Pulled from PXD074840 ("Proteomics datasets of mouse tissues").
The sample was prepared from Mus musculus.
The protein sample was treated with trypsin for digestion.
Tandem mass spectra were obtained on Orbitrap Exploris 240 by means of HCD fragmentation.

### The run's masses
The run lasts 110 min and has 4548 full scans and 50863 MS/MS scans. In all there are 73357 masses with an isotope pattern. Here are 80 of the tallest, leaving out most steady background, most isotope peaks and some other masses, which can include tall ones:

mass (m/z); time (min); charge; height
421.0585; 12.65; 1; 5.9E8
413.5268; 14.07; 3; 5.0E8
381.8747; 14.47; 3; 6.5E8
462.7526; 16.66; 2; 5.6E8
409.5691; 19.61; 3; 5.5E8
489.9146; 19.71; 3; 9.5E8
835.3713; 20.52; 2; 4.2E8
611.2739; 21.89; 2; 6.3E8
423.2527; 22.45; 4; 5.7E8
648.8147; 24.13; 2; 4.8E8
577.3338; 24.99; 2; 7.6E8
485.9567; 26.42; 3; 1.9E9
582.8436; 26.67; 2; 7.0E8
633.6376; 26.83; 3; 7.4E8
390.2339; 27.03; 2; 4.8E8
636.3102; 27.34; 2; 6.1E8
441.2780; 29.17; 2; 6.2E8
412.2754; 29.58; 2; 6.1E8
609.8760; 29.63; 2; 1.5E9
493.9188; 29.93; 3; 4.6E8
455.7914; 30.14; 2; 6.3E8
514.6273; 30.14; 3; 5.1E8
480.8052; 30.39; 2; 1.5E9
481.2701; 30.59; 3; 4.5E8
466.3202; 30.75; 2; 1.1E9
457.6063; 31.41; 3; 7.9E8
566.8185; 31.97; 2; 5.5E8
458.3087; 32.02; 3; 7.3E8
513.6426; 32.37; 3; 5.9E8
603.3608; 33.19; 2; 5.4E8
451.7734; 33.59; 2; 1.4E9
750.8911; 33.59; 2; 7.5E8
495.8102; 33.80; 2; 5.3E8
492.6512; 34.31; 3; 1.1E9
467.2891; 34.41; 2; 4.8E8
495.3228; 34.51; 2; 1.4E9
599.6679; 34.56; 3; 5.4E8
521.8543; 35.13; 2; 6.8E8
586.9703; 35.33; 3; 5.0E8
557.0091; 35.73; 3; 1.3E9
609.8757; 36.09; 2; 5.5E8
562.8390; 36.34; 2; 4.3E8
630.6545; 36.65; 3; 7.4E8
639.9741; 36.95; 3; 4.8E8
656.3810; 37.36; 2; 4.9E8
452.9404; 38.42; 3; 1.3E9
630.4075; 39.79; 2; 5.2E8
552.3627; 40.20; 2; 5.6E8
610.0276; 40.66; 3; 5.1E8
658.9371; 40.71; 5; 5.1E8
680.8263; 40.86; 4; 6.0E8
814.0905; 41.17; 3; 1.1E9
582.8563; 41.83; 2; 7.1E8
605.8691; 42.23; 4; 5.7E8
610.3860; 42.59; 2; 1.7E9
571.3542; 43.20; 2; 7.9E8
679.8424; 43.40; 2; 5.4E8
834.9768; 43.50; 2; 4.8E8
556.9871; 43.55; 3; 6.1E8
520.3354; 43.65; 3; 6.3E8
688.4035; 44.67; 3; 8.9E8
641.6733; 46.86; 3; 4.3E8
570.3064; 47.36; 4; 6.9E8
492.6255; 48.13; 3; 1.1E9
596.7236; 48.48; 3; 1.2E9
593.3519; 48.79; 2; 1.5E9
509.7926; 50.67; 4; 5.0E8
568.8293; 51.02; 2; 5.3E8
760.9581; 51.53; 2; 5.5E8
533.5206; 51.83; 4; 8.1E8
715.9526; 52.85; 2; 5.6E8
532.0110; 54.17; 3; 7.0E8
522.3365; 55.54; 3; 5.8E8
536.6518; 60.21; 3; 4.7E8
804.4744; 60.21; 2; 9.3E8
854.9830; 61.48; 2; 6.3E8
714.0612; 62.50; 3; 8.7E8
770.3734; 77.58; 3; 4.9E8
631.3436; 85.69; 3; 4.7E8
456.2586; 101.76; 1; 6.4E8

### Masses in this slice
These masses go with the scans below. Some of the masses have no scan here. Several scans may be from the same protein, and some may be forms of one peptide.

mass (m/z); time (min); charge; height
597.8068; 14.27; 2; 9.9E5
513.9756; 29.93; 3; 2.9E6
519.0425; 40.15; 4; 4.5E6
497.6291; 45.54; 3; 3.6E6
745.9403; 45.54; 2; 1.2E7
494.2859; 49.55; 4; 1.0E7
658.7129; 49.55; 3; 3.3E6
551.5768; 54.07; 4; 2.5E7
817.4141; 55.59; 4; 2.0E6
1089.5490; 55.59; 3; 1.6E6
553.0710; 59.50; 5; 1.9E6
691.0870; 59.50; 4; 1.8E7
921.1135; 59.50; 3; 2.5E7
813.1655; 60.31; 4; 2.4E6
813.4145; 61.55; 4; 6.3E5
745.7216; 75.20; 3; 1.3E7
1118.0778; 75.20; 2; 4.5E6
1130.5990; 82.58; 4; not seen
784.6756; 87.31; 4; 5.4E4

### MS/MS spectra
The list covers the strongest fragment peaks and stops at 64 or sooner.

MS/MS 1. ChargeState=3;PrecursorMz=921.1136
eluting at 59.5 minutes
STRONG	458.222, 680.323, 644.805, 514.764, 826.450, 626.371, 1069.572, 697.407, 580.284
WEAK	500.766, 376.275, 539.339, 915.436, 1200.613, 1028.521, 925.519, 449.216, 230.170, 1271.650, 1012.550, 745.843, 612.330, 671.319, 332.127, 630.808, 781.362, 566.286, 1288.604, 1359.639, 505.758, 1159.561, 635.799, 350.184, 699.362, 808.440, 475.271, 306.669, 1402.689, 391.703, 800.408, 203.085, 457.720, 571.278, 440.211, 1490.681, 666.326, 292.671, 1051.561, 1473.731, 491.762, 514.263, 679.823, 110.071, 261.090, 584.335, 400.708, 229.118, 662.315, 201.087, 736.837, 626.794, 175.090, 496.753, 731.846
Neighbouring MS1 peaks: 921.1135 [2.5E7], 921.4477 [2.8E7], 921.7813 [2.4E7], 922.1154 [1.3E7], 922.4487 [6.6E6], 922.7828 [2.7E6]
Matched peaks: 376.275 (y1 +K(tmt)), 539.339 (y2 +Y), 626.371 (y3 +S), 697.407 (y4 +A), 826.450 (y5 +E), 925.519 (y6 +V), 1012.550 (y7 +S), 1069.572 (y8 +G), 1200.613 (y9 +M), 1271.650 (y10 +A), 1402.689 (y11 +M), 1473.731 (y12 +A), 475.271 (b3 +(tmt)-ASS), 612.330 (b4 +H), 306.669 (b4 2+), 699.362 (b5 +S), 350.184 (b5 2+), 800.408 (b6 +T), 400.708 (b6 2+), 915.436 (b7 +D), 458.222 (b7 2+), 1028.521 (b8 +L), 514.764 (b8 2+), 1159.561 (b9 +M), 580.284 (b9 2+), 1288.604 (b10 +E), 644.805 (b10 2+), 1359.639 (b11 +A), 680.323 (b11 2+), 1490.681 (b12 +M), 745.843 (b12 2+), 781.362 (b13 2+ +A), 808.440 (y5-H2O), 1051.561 (y8-H2O), 391.703 (b6-H2O 2+), 449.216 (b7-H2O 2+), 505.758 (b8-H2O 2+), 571.278 (b9-H2O 2+), 635.799 (b10-H2O 2+), 671.319 (b11-H2O 2+), 736.837 (b12-H2O 2+), 584.335 (a4), 175.090 (internal AM-CO), 201.087 (internal EA), 203.085 (internal AM), 229.118 (internal DL), 261.090 (internal ME), 332.127 (internal MEA), 110.071 (imm. H), 230.170 (tag ion)
Best candidate: (tmt)-ASSHSTDLMEAMAMGSVEASYK(tmt), probability 99%

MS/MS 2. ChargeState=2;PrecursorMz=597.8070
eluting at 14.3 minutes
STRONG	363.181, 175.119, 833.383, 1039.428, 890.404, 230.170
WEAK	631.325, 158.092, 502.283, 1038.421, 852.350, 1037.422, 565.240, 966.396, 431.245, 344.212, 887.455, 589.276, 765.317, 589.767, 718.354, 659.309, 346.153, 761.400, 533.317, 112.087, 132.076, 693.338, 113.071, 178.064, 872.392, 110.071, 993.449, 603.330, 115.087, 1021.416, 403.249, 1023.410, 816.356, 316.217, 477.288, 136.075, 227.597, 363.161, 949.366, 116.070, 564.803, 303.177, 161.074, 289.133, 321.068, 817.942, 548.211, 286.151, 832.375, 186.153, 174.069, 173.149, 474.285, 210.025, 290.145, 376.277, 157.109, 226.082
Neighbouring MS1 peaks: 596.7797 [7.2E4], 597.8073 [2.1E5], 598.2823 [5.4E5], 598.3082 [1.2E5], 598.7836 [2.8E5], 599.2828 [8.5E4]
Matched peaks: 175.119 (y1 +R), 303.177 (y2 +Q), 431.245 (y3 +Q), 502.283 (y4 +A), 631.325 (y5 +E), 693.338 (b4), 157.109 (y1-H2O), 158.092 (y1-NH3), 286.151 (y2-NH3), 890.404 (y7-H2O), 112.087 (imm. R-NH3), 136.075 (imm. Y), 230.170 (tag ion)
Best candidate: (tmt)-GNYEAQQR, probability 98%

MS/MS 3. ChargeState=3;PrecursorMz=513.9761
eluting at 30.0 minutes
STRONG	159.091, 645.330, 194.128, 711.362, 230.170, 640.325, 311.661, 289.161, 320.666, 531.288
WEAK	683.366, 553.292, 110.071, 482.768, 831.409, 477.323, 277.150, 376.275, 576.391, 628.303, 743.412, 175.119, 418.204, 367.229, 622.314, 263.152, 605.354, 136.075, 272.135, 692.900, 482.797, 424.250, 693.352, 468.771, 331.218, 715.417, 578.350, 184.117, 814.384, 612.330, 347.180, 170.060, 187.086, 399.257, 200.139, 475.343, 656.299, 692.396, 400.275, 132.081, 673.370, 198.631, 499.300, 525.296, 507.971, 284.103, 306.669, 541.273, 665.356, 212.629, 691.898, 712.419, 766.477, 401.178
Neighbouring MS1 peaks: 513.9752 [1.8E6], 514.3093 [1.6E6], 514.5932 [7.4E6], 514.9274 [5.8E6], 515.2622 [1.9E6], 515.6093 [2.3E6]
Matched peaks: no ion series assigned
Best candidate: no confident match
Some peaks fit a peptide that may have been co-isolated: (tmt)-HGESAWNLENR [z=3] - 175.119 (y1), 289.161 (y2), 418.204 (y3), 424.250 (b2), 531.288 (y4), 553.292 (b3), 640.325 (b4), 645.330 (y5), 711.362 (b5), 831.409 (y6)

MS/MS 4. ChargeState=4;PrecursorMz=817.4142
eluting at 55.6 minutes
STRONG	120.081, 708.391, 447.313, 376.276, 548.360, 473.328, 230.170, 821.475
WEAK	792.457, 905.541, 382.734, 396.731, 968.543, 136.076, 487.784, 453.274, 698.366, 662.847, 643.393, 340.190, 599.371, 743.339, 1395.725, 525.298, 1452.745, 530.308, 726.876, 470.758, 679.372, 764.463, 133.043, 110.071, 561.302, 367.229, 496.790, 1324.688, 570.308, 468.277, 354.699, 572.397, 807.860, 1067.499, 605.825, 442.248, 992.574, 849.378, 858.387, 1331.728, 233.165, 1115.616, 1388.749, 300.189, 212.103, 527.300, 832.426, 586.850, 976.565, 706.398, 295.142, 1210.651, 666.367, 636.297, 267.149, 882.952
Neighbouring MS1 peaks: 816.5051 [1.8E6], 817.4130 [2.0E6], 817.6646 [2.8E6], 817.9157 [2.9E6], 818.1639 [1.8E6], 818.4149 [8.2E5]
Matched peaks: 376.276 (y1 +K(tmt)), 447.313 (y2 +A), 548.360 (y3 +T), 708.391 (y4 +C(cam)), 354.699 (y4 2+), 821.475 (y5 +I), 968.543 (y6 +F), 1115.616 (y7 +F), 367.229 (b1 +(tmt)-H), 468.277 (b2 +T), 525.298 (b3 +G), 679.372 (b5 +PG), 340.190 (b5 2+), 792.457 (b6 +I), 396.731 (b6 2+), 905.541 (b7 +L), 453.274 (b7 2+), 992.574 (b8 +S), 496.790 (b8 2+), 570.308 (b9 2+ +M(ox)), 1210.651 (b10 +A), 605.825 (b10 2+), 1324.688 (b11 +N), 662.847 (b11 2+), 1395.725 (b12 +A), 698.366 (b12 2+), 1452.745 (b13 +G), 726.876 (b13 2+), 832.426 (b15 2+ +PN), 882.952 (b16 2+ +T), 487.784 (b8-H2O 2+), 561.302 (b9-H2O 2+), 1331.728 (b12-CH4SO), 1388.749 (b13-CH4SO), 764.463 (a6), 212.103 (internal PN), 267.149 (internal FF-CO), 295.142 (internal FF), 110.071 (imm. H), 120.081 (imm. F), 133.043 (imm. C(cam)), 230.170 (tag ion)
Best candidate: (tmt)-HTGPGILSM(ox)ANAGPNTN(deam)GSQFFIC(cam)TAK(tmt), probability 85% / (tmt)-HTGPGILSM(ox)ANAGPNTNGSQ(deam)FFIC(cam)TAK(tmt), probability 5%

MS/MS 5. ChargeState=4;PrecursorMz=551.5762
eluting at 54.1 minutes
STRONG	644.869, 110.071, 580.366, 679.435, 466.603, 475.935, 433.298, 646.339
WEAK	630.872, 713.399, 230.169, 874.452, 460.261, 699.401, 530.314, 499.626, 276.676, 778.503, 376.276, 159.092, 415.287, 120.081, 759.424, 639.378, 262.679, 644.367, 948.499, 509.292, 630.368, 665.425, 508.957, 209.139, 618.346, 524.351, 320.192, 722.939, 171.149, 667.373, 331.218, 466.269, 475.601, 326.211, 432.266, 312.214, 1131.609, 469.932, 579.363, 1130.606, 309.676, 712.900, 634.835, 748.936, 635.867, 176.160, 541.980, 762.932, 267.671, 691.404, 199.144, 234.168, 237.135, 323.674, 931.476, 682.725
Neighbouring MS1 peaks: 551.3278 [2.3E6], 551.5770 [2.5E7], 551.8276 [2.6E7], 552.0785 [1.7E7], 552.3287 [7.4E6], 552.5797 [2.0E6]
Matched peaks: 376.276 (y1 +K(tmt)), 433.298 (y2 +G), 580.366 (y3 +F), 679.435 (y4 +V), 778.503 (y5 +V), 665.425 (y8 2+ +GK(tmt)H), 722.939 (y9 2+ +D), 331.218 (b1 +(tmt)-T), 460.261 (b2 +E), 646.339 (b3 +W), 759.424 (b4 +L), 874.452 (b5 +D), 931.476 (b6 +G), 644.869 (b7 2+ +K(tmt)), 713.399 (b8 2+ +H), 475.935 (b8 3+), 762.932 (b9 2+ +V), 508.957 (b9 3+), 541.980 (b10 3+ +V), 415.287 (y2-H2O), 635.867 (b7-H2O 2+), 432.266 (a2), 618.346 (a3), 171.149 (internal VV-CO), 199.144 (internal VV), 209.139 (internal HV-CO), 237.135 (internal HV), 530.314 (internal DGK(tmt)), 667.373 (internal DGK(tmt)H), 110.071 (imm. H), 120.081 (imm. F), 159.092 (imm. W), 230.169 (tag ion), 509.292 (b9 3+ isotope)
Best candidate: (tmt)-TEWLDGK(tmt)HVVFGK(tmt), probability 99%

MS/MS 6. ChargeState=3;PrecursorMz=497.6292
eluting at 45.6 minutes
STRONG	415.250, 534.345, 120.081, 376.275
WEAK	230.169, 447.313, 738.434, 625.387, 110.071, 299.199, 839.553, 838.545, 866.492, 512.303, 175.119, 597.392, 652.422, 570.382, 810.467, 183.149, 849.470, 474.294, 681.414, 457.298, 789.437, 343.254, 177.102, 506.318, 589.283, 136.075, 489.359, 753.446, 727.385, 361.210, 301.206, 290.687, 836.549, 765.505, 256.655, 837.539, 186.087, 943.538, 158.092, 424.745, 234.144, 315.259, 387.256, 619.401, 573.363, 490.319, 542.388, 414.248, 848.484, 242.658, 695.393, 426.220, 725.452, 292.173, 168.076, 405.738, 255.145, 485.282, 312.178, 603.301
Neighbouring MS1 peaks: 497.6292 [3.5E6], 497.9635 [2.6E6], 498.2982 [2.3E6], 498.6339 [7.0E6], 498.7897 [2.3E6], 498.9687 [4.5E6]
Matched peaks: 376.275 (y1 +K(tmt)), 447.313 (y2 +A), 534.345 (y3 +S), 681.414 (y4 +F), 738.434 (y5 +G), 866.492 (y6 +Q), 301.206 (b1 +(tmt)-A), 415.250 (b2 +N), 512.303 (b3 +P), 625.387 (b4 +I), 753.446 (b5 +Q), 810.467 (b6 +G), 361.210 (y5-NH3 2+), 848.484 (y6-H2O), 849.470 (y6-NH3), 424.745 (y6-H2O 2+), 387.256 (a2), 597.392 (a4), 725.452 (a5), 158.092 (internal QG-CO), 186.087 (internal QG), 120.081 (imm. F), 230.169 (tag ion)
Best candidate: (tmt)-ANPIQGFSAK(tmt), probability 99%

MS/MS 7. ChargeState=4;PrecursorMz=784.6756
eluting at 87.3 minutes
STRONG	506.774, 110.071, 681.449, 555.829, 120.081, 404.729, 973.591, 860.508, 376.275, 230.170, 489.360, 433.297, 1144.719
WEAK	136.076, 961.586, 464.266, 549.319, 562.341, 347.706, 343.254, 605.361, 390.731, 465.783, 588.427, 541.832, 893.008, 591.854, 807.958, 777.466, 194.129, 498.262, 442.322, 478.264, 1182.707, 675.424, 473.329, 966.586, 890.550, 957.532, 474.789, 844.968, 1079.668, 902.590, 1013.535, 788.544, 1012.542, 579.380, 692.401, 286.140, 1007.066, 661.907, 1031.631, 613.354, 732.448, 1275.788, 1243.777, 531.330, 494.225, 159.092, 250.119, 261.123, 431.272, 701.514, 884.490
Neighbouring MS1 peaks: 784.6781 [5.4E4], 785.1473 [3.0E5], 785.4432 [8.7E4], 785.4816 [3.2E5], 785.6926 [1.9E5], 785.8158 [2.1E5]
Matched peaks: 376.275 (y1 +K(tmt)), 433.297 (y2 +G), 562.341 (y3 +E), 675.424 (y4 +L), 343.254 (b1 +(tmt)-I), 884.490 (b6), 1013.535 (b7 +E), 136.076 (imm. Y), 230.170 (tag ion)
Best candidate: (tmt)-IPVTDEEQTNVPYIYAIGDILEGK(tmt), probability 90%
Further peaks fit a co-eluting peptide: (tmt)-LFLEQIHVLENSLVLK(tmt) [z=3] - 489.360 (y2), 588.427 (y3), 701.514 (y4), 732.448 (b4), 788.544 (y5), 860.508 (b5), 902.590 (y6), 973.591 (b6), 1031.631 (y7), 1144.719 (y8), 1243.777 (y9)

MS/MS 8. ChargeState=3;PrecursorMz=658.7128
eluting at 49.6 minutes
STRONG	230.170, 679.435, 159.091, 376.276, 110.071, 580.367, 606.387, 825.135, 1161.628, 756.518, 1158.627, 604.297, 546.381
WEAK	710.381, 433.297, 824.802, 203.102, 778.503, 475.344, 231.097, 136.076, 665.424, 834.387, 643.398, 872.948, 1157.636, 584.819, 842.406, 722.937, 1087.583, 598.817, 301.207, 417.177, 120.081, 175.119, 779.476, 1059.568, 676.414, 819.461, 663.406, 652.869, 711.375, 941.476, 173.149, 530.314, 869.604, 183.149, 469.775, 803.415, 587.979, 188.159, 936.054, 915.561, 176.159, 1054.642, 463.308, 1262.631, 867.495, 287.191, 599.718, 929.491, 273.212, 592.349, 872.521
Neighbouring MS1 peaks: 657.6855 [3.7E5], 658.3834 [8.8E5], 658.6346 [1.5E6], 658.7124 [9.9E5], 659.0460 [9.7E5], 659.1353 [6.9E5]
Relative to scan 5, the neutral mass is about 229.16 Da lighter. Shared peaks include that scan's y1, y2, y3, y4, y5, y8 2+ and y9 2+. Moved by the same mass, divided by the ion's charge: that scan's b2 to 231.097, b3 to 417.177, b8 2+ to 598.817.
Matched peaks: 376.276 (y1 +K(tmt)), 433.297 (y2 +G), 580.367 (y3 +F), 679.435 (y4 +V), 778.503 (y5 +V), 915.561 (y6 +H), 665.424 (y8 2+ +GK(tmt)), 722.937 (y9 2+ +D), 779.476 (y10 2+ +L), 872.521 (y11 2+ +W), 231.097 (b2 +TE), 417.177 (b3 +W), 1059.568 (b7), 598.817 (b8 2+ +H), 203.102 (a2), 530.314 (internal DGK(tmt)), 643.398 (internal LDGK(tmt)), 110.071 (imm. H), 120.081 (imm. F), 159.091 (imm. W), 230.170 (tag ion)
Best candidate: TEWLDGK(tmt)HVVFGK(tmt), probability 99%

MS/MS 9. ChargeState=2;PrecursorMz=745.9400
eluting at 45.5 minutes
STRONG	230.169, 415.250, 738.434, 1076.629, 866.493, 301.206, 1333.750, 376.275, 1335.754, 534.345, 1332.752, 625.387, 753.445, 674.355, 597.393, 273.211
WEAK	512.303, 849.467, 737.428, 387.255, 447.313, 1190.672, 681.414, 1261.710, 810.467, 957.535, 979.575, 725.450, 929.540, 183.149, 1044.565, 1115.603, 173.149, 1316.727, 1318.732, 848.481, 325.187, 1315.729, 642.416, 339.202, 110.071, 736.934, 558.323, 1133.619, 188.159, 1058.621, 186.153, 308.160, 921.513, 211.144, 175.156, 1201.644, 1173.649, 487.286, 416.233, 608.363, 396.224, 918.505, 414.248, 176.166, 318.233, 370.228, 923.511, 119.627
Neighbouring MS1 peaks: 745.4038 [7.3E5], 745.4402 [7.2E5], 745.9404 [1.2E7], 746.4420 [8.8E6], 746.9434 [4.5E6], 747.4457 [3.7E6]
The same neutral mass as scan 6, at another charge and at about the same time. The peaks in common include scan 6's b5, b6, y1, y2, y3, y4, y5 and y6.
Matched peaks: 376.275 (y1 +K(tmt)), 447.313 (y2 +A), 534.345 (y3 +S), 681.414 (y4 +F), 738.434 (y5 +G), 866.493 (y6 +Q), 979.575 (y7 +I), 1076.629 (y8 +P), 1190.672 (y9 +N), 301.206 (b1 +(tmt)-A), 415.250 (b2 +N), 512.303 (b3 +P), 625.387 (b4 +I), 753.445 (b5 +Q), 810.467 (b6 +G), 957.535 (b7 +F), 1044.565 (b8 +S), 1115.603 (b9 +A), 848.481 (y6-H2O), 849.467 (y6-NH3), 1058.621 (y8-H2O), 1173.649 (y9-NH3), 608.363 (b4-NH3), 273.211 (a1), 387.255 (a2), 597.393 (a4), 725.450 (a5), 929.540 (a7), 736.934 (precursor-H2O 2+), 737.428 (precursor-NH3 2+), 183.149 (internal PI-CO), 211.144 (internal PI), 325.187 (internal NPI), 339.202 (internal PIQ), 396.224 (internal PIQG), 230.169 (tag ion)
Best candidate: (tmt)-ANPIQGFSAK(tmt), probability 99%

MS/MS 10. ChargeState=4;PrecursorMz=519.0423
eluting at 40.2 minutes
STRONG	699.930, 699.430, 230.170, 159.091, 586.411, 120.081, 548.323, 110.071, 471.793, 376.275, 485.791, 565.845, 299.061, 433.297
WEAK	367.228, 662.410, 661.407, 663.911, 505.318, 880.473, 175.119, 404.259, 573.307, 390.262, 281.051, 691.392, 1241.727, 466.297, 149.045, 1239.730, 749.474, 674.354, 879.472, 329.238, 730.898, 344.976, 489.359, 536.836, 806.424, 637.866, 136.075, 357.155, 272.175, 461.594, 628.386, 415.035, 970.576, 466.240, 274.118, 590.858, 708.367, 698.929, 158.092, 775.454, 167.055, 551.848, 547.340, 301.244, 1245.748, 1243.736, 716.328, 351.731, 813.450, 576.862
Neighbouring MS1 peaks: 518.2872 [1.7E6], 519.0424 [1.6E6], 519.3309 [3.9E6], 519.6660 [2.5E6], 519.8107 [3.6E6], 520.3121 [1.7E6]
Matched peaks: 376.275 (y1 +K(tmt)), 505.318 (y2 +E), 691.392 (y3 +W), 806.424 (y4 +D), 329.238 (b1 +(tmt)-V), 573.307 (b3 +ED), 674.354 (b4 +T), 565.845 (b6 2+ +VK(tmt)), 461.594 (b8 3+ +HD), 301.244 (a1), 110.071 (imm. H), 159.091 (imm. W), 230.170 (tag ion)
Best candidate: (tmt)-VEDTVK(tmt)HDWEK(tmt), probability 90%
Further peaks fit a co-eluting peptide: (tmt)-VIEGFSR [z=2] - 175.119 (y1), 466.240 (y4), 628.386 (b4), 708.367 (y6), 775.454 (b5)

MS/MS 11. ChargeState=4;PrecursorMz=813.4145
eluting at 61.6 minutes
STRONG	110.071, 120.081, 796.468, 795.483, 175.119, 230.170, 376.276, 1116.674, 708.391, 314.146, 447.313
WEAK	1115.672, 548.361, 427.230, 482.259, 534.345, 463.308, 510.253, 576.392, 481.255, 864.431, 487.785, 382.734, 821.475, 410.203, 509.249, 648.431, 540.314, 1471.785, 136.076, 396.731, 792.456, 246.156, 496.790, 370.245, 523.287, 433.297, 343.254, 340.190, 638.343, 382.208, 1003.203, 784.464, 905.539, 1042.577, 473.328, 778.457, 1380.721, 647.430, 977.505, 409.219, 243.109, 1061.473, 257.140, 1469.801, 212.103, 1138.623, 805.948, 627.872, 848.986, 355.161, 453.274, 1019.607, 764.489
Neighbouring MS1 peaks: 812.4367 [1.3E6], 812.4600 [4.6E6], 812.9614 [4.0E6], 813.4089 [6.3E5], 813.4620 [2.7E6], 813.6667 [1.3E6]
Matched peaks: 376.276 (y1 +K(tmt)), 447.313 (y2 +A), 548.361 (y3 +T), 708.391 (y4 +C(cam)), 821.475 (y5 +I), 340.190 (b5 2+), 792.456 (b6 +I), 396.731 (b6 2+), 905.539 (b7 +L), 453.274 (b7 2+), 496.790 (b8 2+ +S), 487.785 (b8-H2O 2+), 212.103 (internal GPG), 243.109 (internal NAG), 314.146 (internal ANAG), 110.071 (imm. H), 120.081 (imm. F), 230.170 (tag ion)
Best candidate: (tmt)-HTGPGILSMANAGPNTN(deam)GSQFFIC(cam)TAK(tmt), probability 40% / (tmt)-HTGPGILSMAN(deam)AGPNTNGSQFFIC(cam)TAK(tmt), probability 35% / (tmt)-HTGPGILSMANAGPN(deam)TNGSQFFIC(cam)TAK(tmt), probability 10%

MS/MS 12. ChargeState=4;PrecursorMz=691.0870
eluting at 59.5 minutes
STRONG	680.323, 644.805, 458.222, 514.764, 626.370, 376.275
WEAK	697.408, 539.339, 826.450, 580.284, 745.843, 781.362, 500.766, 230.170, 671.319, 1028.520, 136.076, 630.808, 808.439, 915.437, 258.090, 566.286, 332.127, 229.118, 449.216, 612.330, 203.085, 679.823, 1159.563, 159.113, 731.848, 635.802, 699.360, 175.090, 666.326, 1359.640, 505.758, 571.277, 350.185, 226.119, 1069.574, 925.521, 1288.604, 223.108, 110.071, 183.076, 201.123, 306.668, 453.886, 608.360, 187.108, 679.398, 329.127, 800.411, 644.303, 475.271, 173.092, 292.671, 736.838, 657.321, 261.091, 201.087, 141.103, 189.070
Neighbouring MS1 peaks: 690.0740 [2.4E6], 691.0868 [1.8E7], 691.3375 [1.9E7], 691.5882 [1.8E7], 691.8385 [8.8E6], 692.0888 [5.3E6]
Same neutral mass as scan 1, in a different charge state and at about the same time. Shared peaks include that scan's b13 2+, y1, y2, y3, y4, y5, y6 and y8.
Matched peaks: 376.275 (y1 +K(tmt)), 539.339 (y2 +Y), 626.370 (y3 +S), 697.408 (y4 +A), 826.450 (y5 +E), 925.521 (y6 +V), 1069.574 (y8 +GS), 475.271 (b3 +(tmt)-ASS), 612.330 (b4 +H), 306.668 (b4 2+), 699.360 (b5 +S), 350.185 (b5 2+), 800.411 (b6 +T), 915.437 (b7 +D), 458.222 (b7 2+), 1028.520 (b8 +L), 514.764 (b8 2+), 1159.563 (b9 +M), 580.284 (b9 2+), 1288.604 (b10 +E), 644.805 (b10 2+), 1359.640 (b11 +A), 680.323 (b11 2+), 745.843 (b12 2+ +M), 781.362 (b13 2+ +A), 608.360 (y3-H2O), 679.398 (y4-H2O), 808.439 (y5-H2O), 449.216 (b7-H2O 2+), 505.758 (b8-H2O 2+), 571.277 (b9-H2O 2+), 635.802 (b10-H2O 2+), 671.319 (b11-H2O 2+), 736.838 (b12-H2O 2+), 159.113 (internal SV-CO), 173.092 (internal EA-CO), 175.090 (internal AM-CO), 183.076 (internal EA-H2O), 187.108 (internal SV), 189.070 (internal MG), 201.087 (internal EA), 201.123 (internal DL-CO), 203.085 (internal AM), 229.118 (internal DL), 261.091 (internal ME), 332.127 (internal MEA), 110.071 (imm. H), 136.076 (imm. Y), 230.170 (tag ion)
Best candidate: (tmt)-ASSHSTDLMEAMAMGSVEASYK(tmt), probability 99%

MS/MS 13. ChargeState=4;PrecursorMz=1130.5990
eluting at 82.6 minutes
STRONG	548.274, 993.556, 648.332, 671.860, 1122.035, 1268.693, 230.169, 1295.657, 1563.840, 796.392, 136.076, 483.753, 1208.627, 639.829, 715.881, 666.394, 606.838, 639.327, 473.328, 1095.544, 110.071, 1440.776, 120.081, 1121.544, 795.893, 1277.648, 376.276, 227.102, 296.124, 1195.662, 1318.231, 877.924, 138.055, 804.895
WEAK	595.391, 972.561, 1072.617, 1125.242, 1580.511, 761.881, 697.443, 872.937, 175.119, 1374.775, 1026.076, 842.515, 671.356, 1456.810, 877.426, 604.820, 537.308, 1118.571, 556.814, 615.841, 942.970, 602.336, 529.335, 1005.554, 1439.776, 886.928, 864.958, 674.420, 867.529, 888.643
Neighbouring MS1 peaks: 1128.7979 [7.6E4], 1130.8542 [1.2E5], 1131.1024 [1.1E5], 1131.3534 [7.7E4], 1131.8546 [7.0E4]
Matched peaks: 175.119 (y1 +R), 674.420 (y6), 1563.840 (y15), 1268.693 (y21 2+), 1318.231 (y22 2+ +V), 1374.775 (y23 2+ +L), 529.335 (b2 +(tmt)-WL), 666.394 (b3 +H), 483.753 (b6 2+ +GNE), 1095.544 (b7 +E), 548.274 (b7 2+), 1208.627 (b8 +L), 604.820 (b8 2+), 1295.657 (b9 +S), 648.332 (b9 2+), 804.895 (b12 2+ +PES), 942.970 (b14 2+ +YL), 1277.648 (b9-H2O), 639.327 (b9-H2O 2+), 795.893 (b12-H2O 2+), 877.426 (b13-H2O 2+), 877.924 (b13-NH3 2+), 1121.544 (b17-H2O 2+), 1122.035 (b17-NH3 2+), 227.102 (internal PE), 697.443 (internal EPLK(tmt)), 110.071 (imm. H), 120.081 (imm. F), 136.076 (imm. Y), 230.169 (tag ion), 639.829 (b9-H2O 2+ isotope), 796.392 (b12-H2O 2+ isotope)
Best candidate: (tmt)-WLHGNEELSPESYLVFEPLK(tmt)EPGEGATTYLVTSVLR, probability 90%

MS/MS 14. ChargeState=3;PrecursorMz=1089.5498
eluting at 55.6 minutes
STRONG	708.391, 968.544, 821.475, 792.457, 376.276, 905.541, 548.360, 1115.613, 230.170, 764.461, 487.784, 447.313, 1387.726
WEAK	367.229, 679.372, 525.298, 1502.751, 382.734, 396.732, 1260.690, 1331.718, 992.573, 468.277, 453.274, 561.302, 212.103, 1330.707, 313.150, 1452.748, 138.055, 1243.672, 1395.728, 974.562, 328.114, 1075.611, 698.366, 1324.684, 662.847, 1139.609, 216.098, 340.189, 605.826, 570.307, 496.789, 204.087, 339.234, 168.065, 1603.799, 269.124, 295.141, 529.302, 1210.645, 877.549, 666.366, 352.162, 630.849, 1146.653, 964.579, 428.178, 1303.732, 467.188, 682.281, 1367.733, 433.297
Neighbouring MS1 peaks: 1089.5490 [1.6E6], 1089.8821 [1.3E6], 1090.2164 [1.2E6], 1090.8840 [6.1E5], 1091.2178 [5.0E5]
Same neutral mass as scan 4, in a different charge state and at about the same time. Shared peaks include that scan's b13, y1, y2, y3, y4, y5, y6 and y7.
Matched peaks: 376.276 (y1 +K(tmt)), 447.313 (y2 +A), 548.360 (y3 +T), 708.391 (y4 +C(cam)), 821.475 (y5 +I), 968.544 (y6 +F), 1115.613 (y7 +F), 1243.672 (y8 +Q), 1330.707 (y9 +S), 1387.726 (y10 +G), 1502.751 (y11 +N(deam)), 1603.799 (y12 +T), 367.229 (b1 +(tmt)-H), 468.277 (b2 +T), 525.298 (b3 +G), 679.372 (b5 +PG), 340.189 (b5 2+), 792.457 (b6 +I), 396.732 (b6 2+), 905.541 (b7 +L), 453.274 (b7 2+), 992.573 (b8 +S), 496.789 (b8 2+), 1139.609 (b9 +M(ox)), 570.307 (b9 2+), 1210.645 (b10 +A), 605.826 (b10 2+), 1324.684 (b11 +N), 662.847 (b11 2+), 1395.728 (b12 +A), 698.366 (b12 2+), 1452.748 (b13 +G), 974.562 (b8-H2O), 487.784 (b8-H2O 2+), 1075.611 (b9-CH4SO), 561.302 (b9-H2O 2+), 1146.653 (b10-CH4SO), 1260.690 (b11-CH4SO), 1331.718 (b12-CH4SO), 339.234 (a1), 764.461 (a6), 877.549 (a7), 964.579 (a8), 1367.733 (a12), 212.103 (internal PN), 216.098 (internal NT), 269.124 (internal GPN), 295.141 (internal PNT-H2O), 313.150 (internal PNT), 428.178 (internal PNTN(deam)), 230.170 (tag ion)
Best candidate: (tmt)-HTGPGILSM(ox)ANAGPNTN(deam)GSQFFIC(cam)TAK(tmt), probability 99%

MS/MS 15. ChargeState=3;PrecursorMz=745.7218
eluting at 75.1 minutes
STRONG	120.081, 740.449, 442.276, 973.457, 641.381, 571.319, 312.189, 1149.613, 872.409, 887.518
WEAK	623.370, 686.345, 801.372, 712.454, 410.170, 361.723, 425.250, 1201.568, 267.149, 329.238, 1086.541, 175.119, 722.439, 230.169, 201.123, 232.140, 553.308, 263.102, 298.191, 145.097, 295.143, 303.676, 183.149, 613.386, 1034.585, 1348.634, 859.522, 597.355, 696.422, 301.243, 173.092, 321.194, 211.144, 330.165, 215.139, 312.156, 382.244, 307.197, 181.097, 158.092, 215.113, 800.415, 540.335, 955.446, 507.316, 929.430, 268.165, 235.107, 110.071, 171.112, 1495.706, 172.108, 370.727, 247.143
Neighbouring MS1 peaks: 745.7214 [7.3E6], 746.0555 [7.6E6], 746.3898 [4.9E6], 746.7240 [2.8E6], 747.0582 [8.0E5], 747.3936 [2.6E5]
Matched peaks: 175.119 (y1 +R), 232.140 (y2 +G), 442.276 (y4 +PL), 571.319 (y5 +E), 686.345 (y6 +D), 801.372 (y7 +D), 872.409 (y8 +A), 973.457 (y9 +T), 1086.541 (y10 +I), 1201.568 (y11 +D), 1348.634 (y12 +F), 1495.706 (y13 +F), 329.238 (b1 +(tmt)-V), 540.335 (b3 +NP), 641.381 (b4 +T), 740.449 (b5 +V), 887.518 (b6 +F), 1034.585 (b7 +F), 1149.613 (b8 +D), 158.092 (y1-NH3), 215.113 (y2-NH3), 425.250 (y4-NH3), 553.308 (y5-H2O), 955.446 (y9-H2O), 623.370 (b4-H2O), 722.439 (b5-H2O), 301.243 (a1), 613.386 (a4), 712.454 (a5), 859.522 (a6), 145.097 (internal TA-CO), 171.112 (internal LG), 173.092 (internal TA), 183.149 (internal PL-CO), 201.123 (internal TV), 211.144 (internal PL), 215.139 (internal IT), 235.107 (internal FD-CO), 247.143 (internal VF), 263.102 (internal FD), 267.149 (internal FF-CO), 268.165 (internal PLG), 295.143 (internal FF), 312.156 (internal DIT-H2O), 330.165 (internal DIT), 410.170 (internal FFD), 120.081 (imm. F), 230.169 (tag ion)
Best candidate: (tmt)-VNPTVFFDITADDEPLGR, probability 99%

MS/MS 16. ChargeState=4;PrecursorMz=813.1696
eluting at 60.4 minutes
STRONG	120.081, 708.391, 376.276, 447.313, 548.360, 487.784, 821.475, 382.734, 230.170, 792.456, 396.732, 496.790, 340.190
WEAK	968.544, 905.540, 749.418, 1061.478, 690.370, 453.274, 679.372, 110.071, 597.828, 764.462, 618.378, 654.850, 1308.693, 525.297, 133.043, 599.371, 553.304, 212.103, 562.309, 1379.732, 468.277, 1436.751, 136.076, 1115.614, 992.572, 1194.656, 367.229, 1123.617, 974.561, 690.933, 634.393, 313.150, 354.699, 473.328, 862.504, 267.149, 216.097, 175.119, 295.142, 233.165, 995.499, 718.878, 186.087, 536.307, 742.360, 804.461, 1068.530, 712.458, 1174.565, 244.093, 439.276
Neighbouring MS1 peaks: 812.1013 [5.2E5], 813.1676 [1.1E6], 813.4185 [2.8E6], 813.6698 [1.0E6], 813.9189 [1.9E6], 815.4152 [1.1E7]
Compared with scan 14, the neutral mass is about 16.98 Da lighter. Recurring here: scan 14's b8 2+, y1, y2, y3, y4, y5, y6 and y7.
Matched peaks: 376.276 (y1 +K(tmt)), 447.313 (y2 +A), 548.360 (y3 +T), 708.391 (y4 +C(cam)), 354.699 (y4 2+), 821.475 (y5 +I), 968.544 (y6 +F), 1115.614 (y7 +F), 367.229 (b1 +(tmt)-H), 468.277 (b2 +T), 525.297 (b3 +G), 679.372 (b5 +PG), 340.190 (b5 2+), 792.456 (b6 +I), 396.732 (b6 2+), 905.540 (b7 +L), 453.274 (b7 2+), 992.572 (b8 +S), 496.790 (b8 2+), 1123.617 (b9 +M), 562.309 (b9 2+), 1194.656 (b10 +A), 597.828 (b10 2+), 1308.693 (b11 +N), 654.850 (b11 2+), 1379.732 (b12 +A), 690.370 (b12 2+), 1436.751 (b13 +G), 718.878 (b13 2+), 974.561 (b8-H2O), 487.784 (b8-H2O 2+), 553.304 (b9-H2O 2+), 764.462 (a6), 186.087 (internal AN), 212.103 (internal PN), 216.097 (internal NT), 267.149 (internal FF-CO), 295.142 (internal FF), 313.150 (internal PNT), 110.071 (imm. H), 120.081 (imm. F), 133.043 (imm. C(cam)), 230.170 (tag ion)
Best candidate: (tmt)-HTGPGILSMANAGPNTNGSQFFIC(cam)TAK(tmt), probability 99%

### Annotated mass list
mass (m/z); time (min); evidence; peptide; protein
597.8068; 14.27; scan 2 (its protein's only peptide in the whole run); (tmt)-GNYEAQQR; Saa4 (rests on one peptide)
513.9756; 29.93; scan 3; no label; -
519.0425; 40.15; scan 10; (tmt)-VEDTVK(tmt)HDWEK(tmt); Txnrd1
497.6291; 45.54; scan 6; (tmt)-ANPIQGFSAK(tmt); Cox4i1
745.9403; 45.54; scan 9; (tmt)-ANPIQGFSAK(tmt); Cox4i1
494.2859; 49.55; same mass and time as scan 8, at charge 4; TEWLDGK(tmt)HVVFGK(tmt); Ppia
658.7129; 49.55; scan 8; TEWLDGK(tmt)HVVFGK(tmt); Ppia
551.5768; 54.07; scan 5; (tmt)-TEWLDGK(tmt)HVVFGK(tmt); Ppia
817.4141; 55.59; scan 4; (tmt)-HTGPGILSM(ox)ANAGPNTN(deam)GSQFFIC(cam)TAK(tmt) (site uncertain); Ppia
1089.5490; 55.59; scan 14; (tmt)-HTGPGILSM(ox)ANAGPNTN(deam)GSQFFIC(cam)TAK(tmt); Ppia
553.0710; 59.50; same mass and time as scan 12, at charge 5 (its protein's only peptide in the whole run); (tmt)-ASSHSTDLMEAMAMGSVEASYK(tmt); Pkm (rests on one peptide)
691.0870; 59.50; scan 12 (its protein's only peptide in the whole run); (tmt)-ASSHSTDLMEAMAMGSVEASYK(tmt); Pkm (rests on one peptide)
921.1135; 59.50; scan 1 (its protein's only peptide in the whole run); (tmt)-ASSHSTDLMEAMAMGSVEASYK(tmt); Pkm (rests on one peptide)
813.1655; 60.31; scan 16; (tmt)-HTGPGILSMANAGPNTNGSQFFIC(cam)TAK(tmt); Ppia
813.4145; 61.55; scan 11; (tmt)-HTGPGILSMANAGPNTN(deam)GSQFFIC(cam)TAK(tmt) (site uncertain); Ppia
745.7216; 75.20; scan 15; (tmt)-VNPTVFFDITADDEPLGR; Ppia
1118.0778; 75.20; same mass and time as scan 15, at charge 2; (tmt)-VNPTVFFDITADDEPLGR; Ppia
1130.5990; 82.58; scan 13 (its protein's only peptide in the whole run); (tmt)-WLHGNEELSPESYLVFEPLK(tmt)EPGEGATTYLVTSVLR; Ig alpha chain C region (P01878) (rests on one peptide)
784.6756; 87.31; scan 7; (tmt)-IPVTDEEQTNVPYIYAIGDILEGK(tmt); Txnrd1

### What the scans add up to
- Scans 4, 5, 8, 11, 14, 15 and 16: 3 peptides of Peptidyl-prolyl cis-trans isomerase A (Ppia, P17742). These scans cover residues 2-19 and 92-131 of its 164 residues.
- Scans 7 and 10: 2 peptides of Thioredoxin reductase 1, cytoplasmic (Txnrd1, Q9JMH6). These scans cover residues 204-214 and 430-453 of its 613 residues.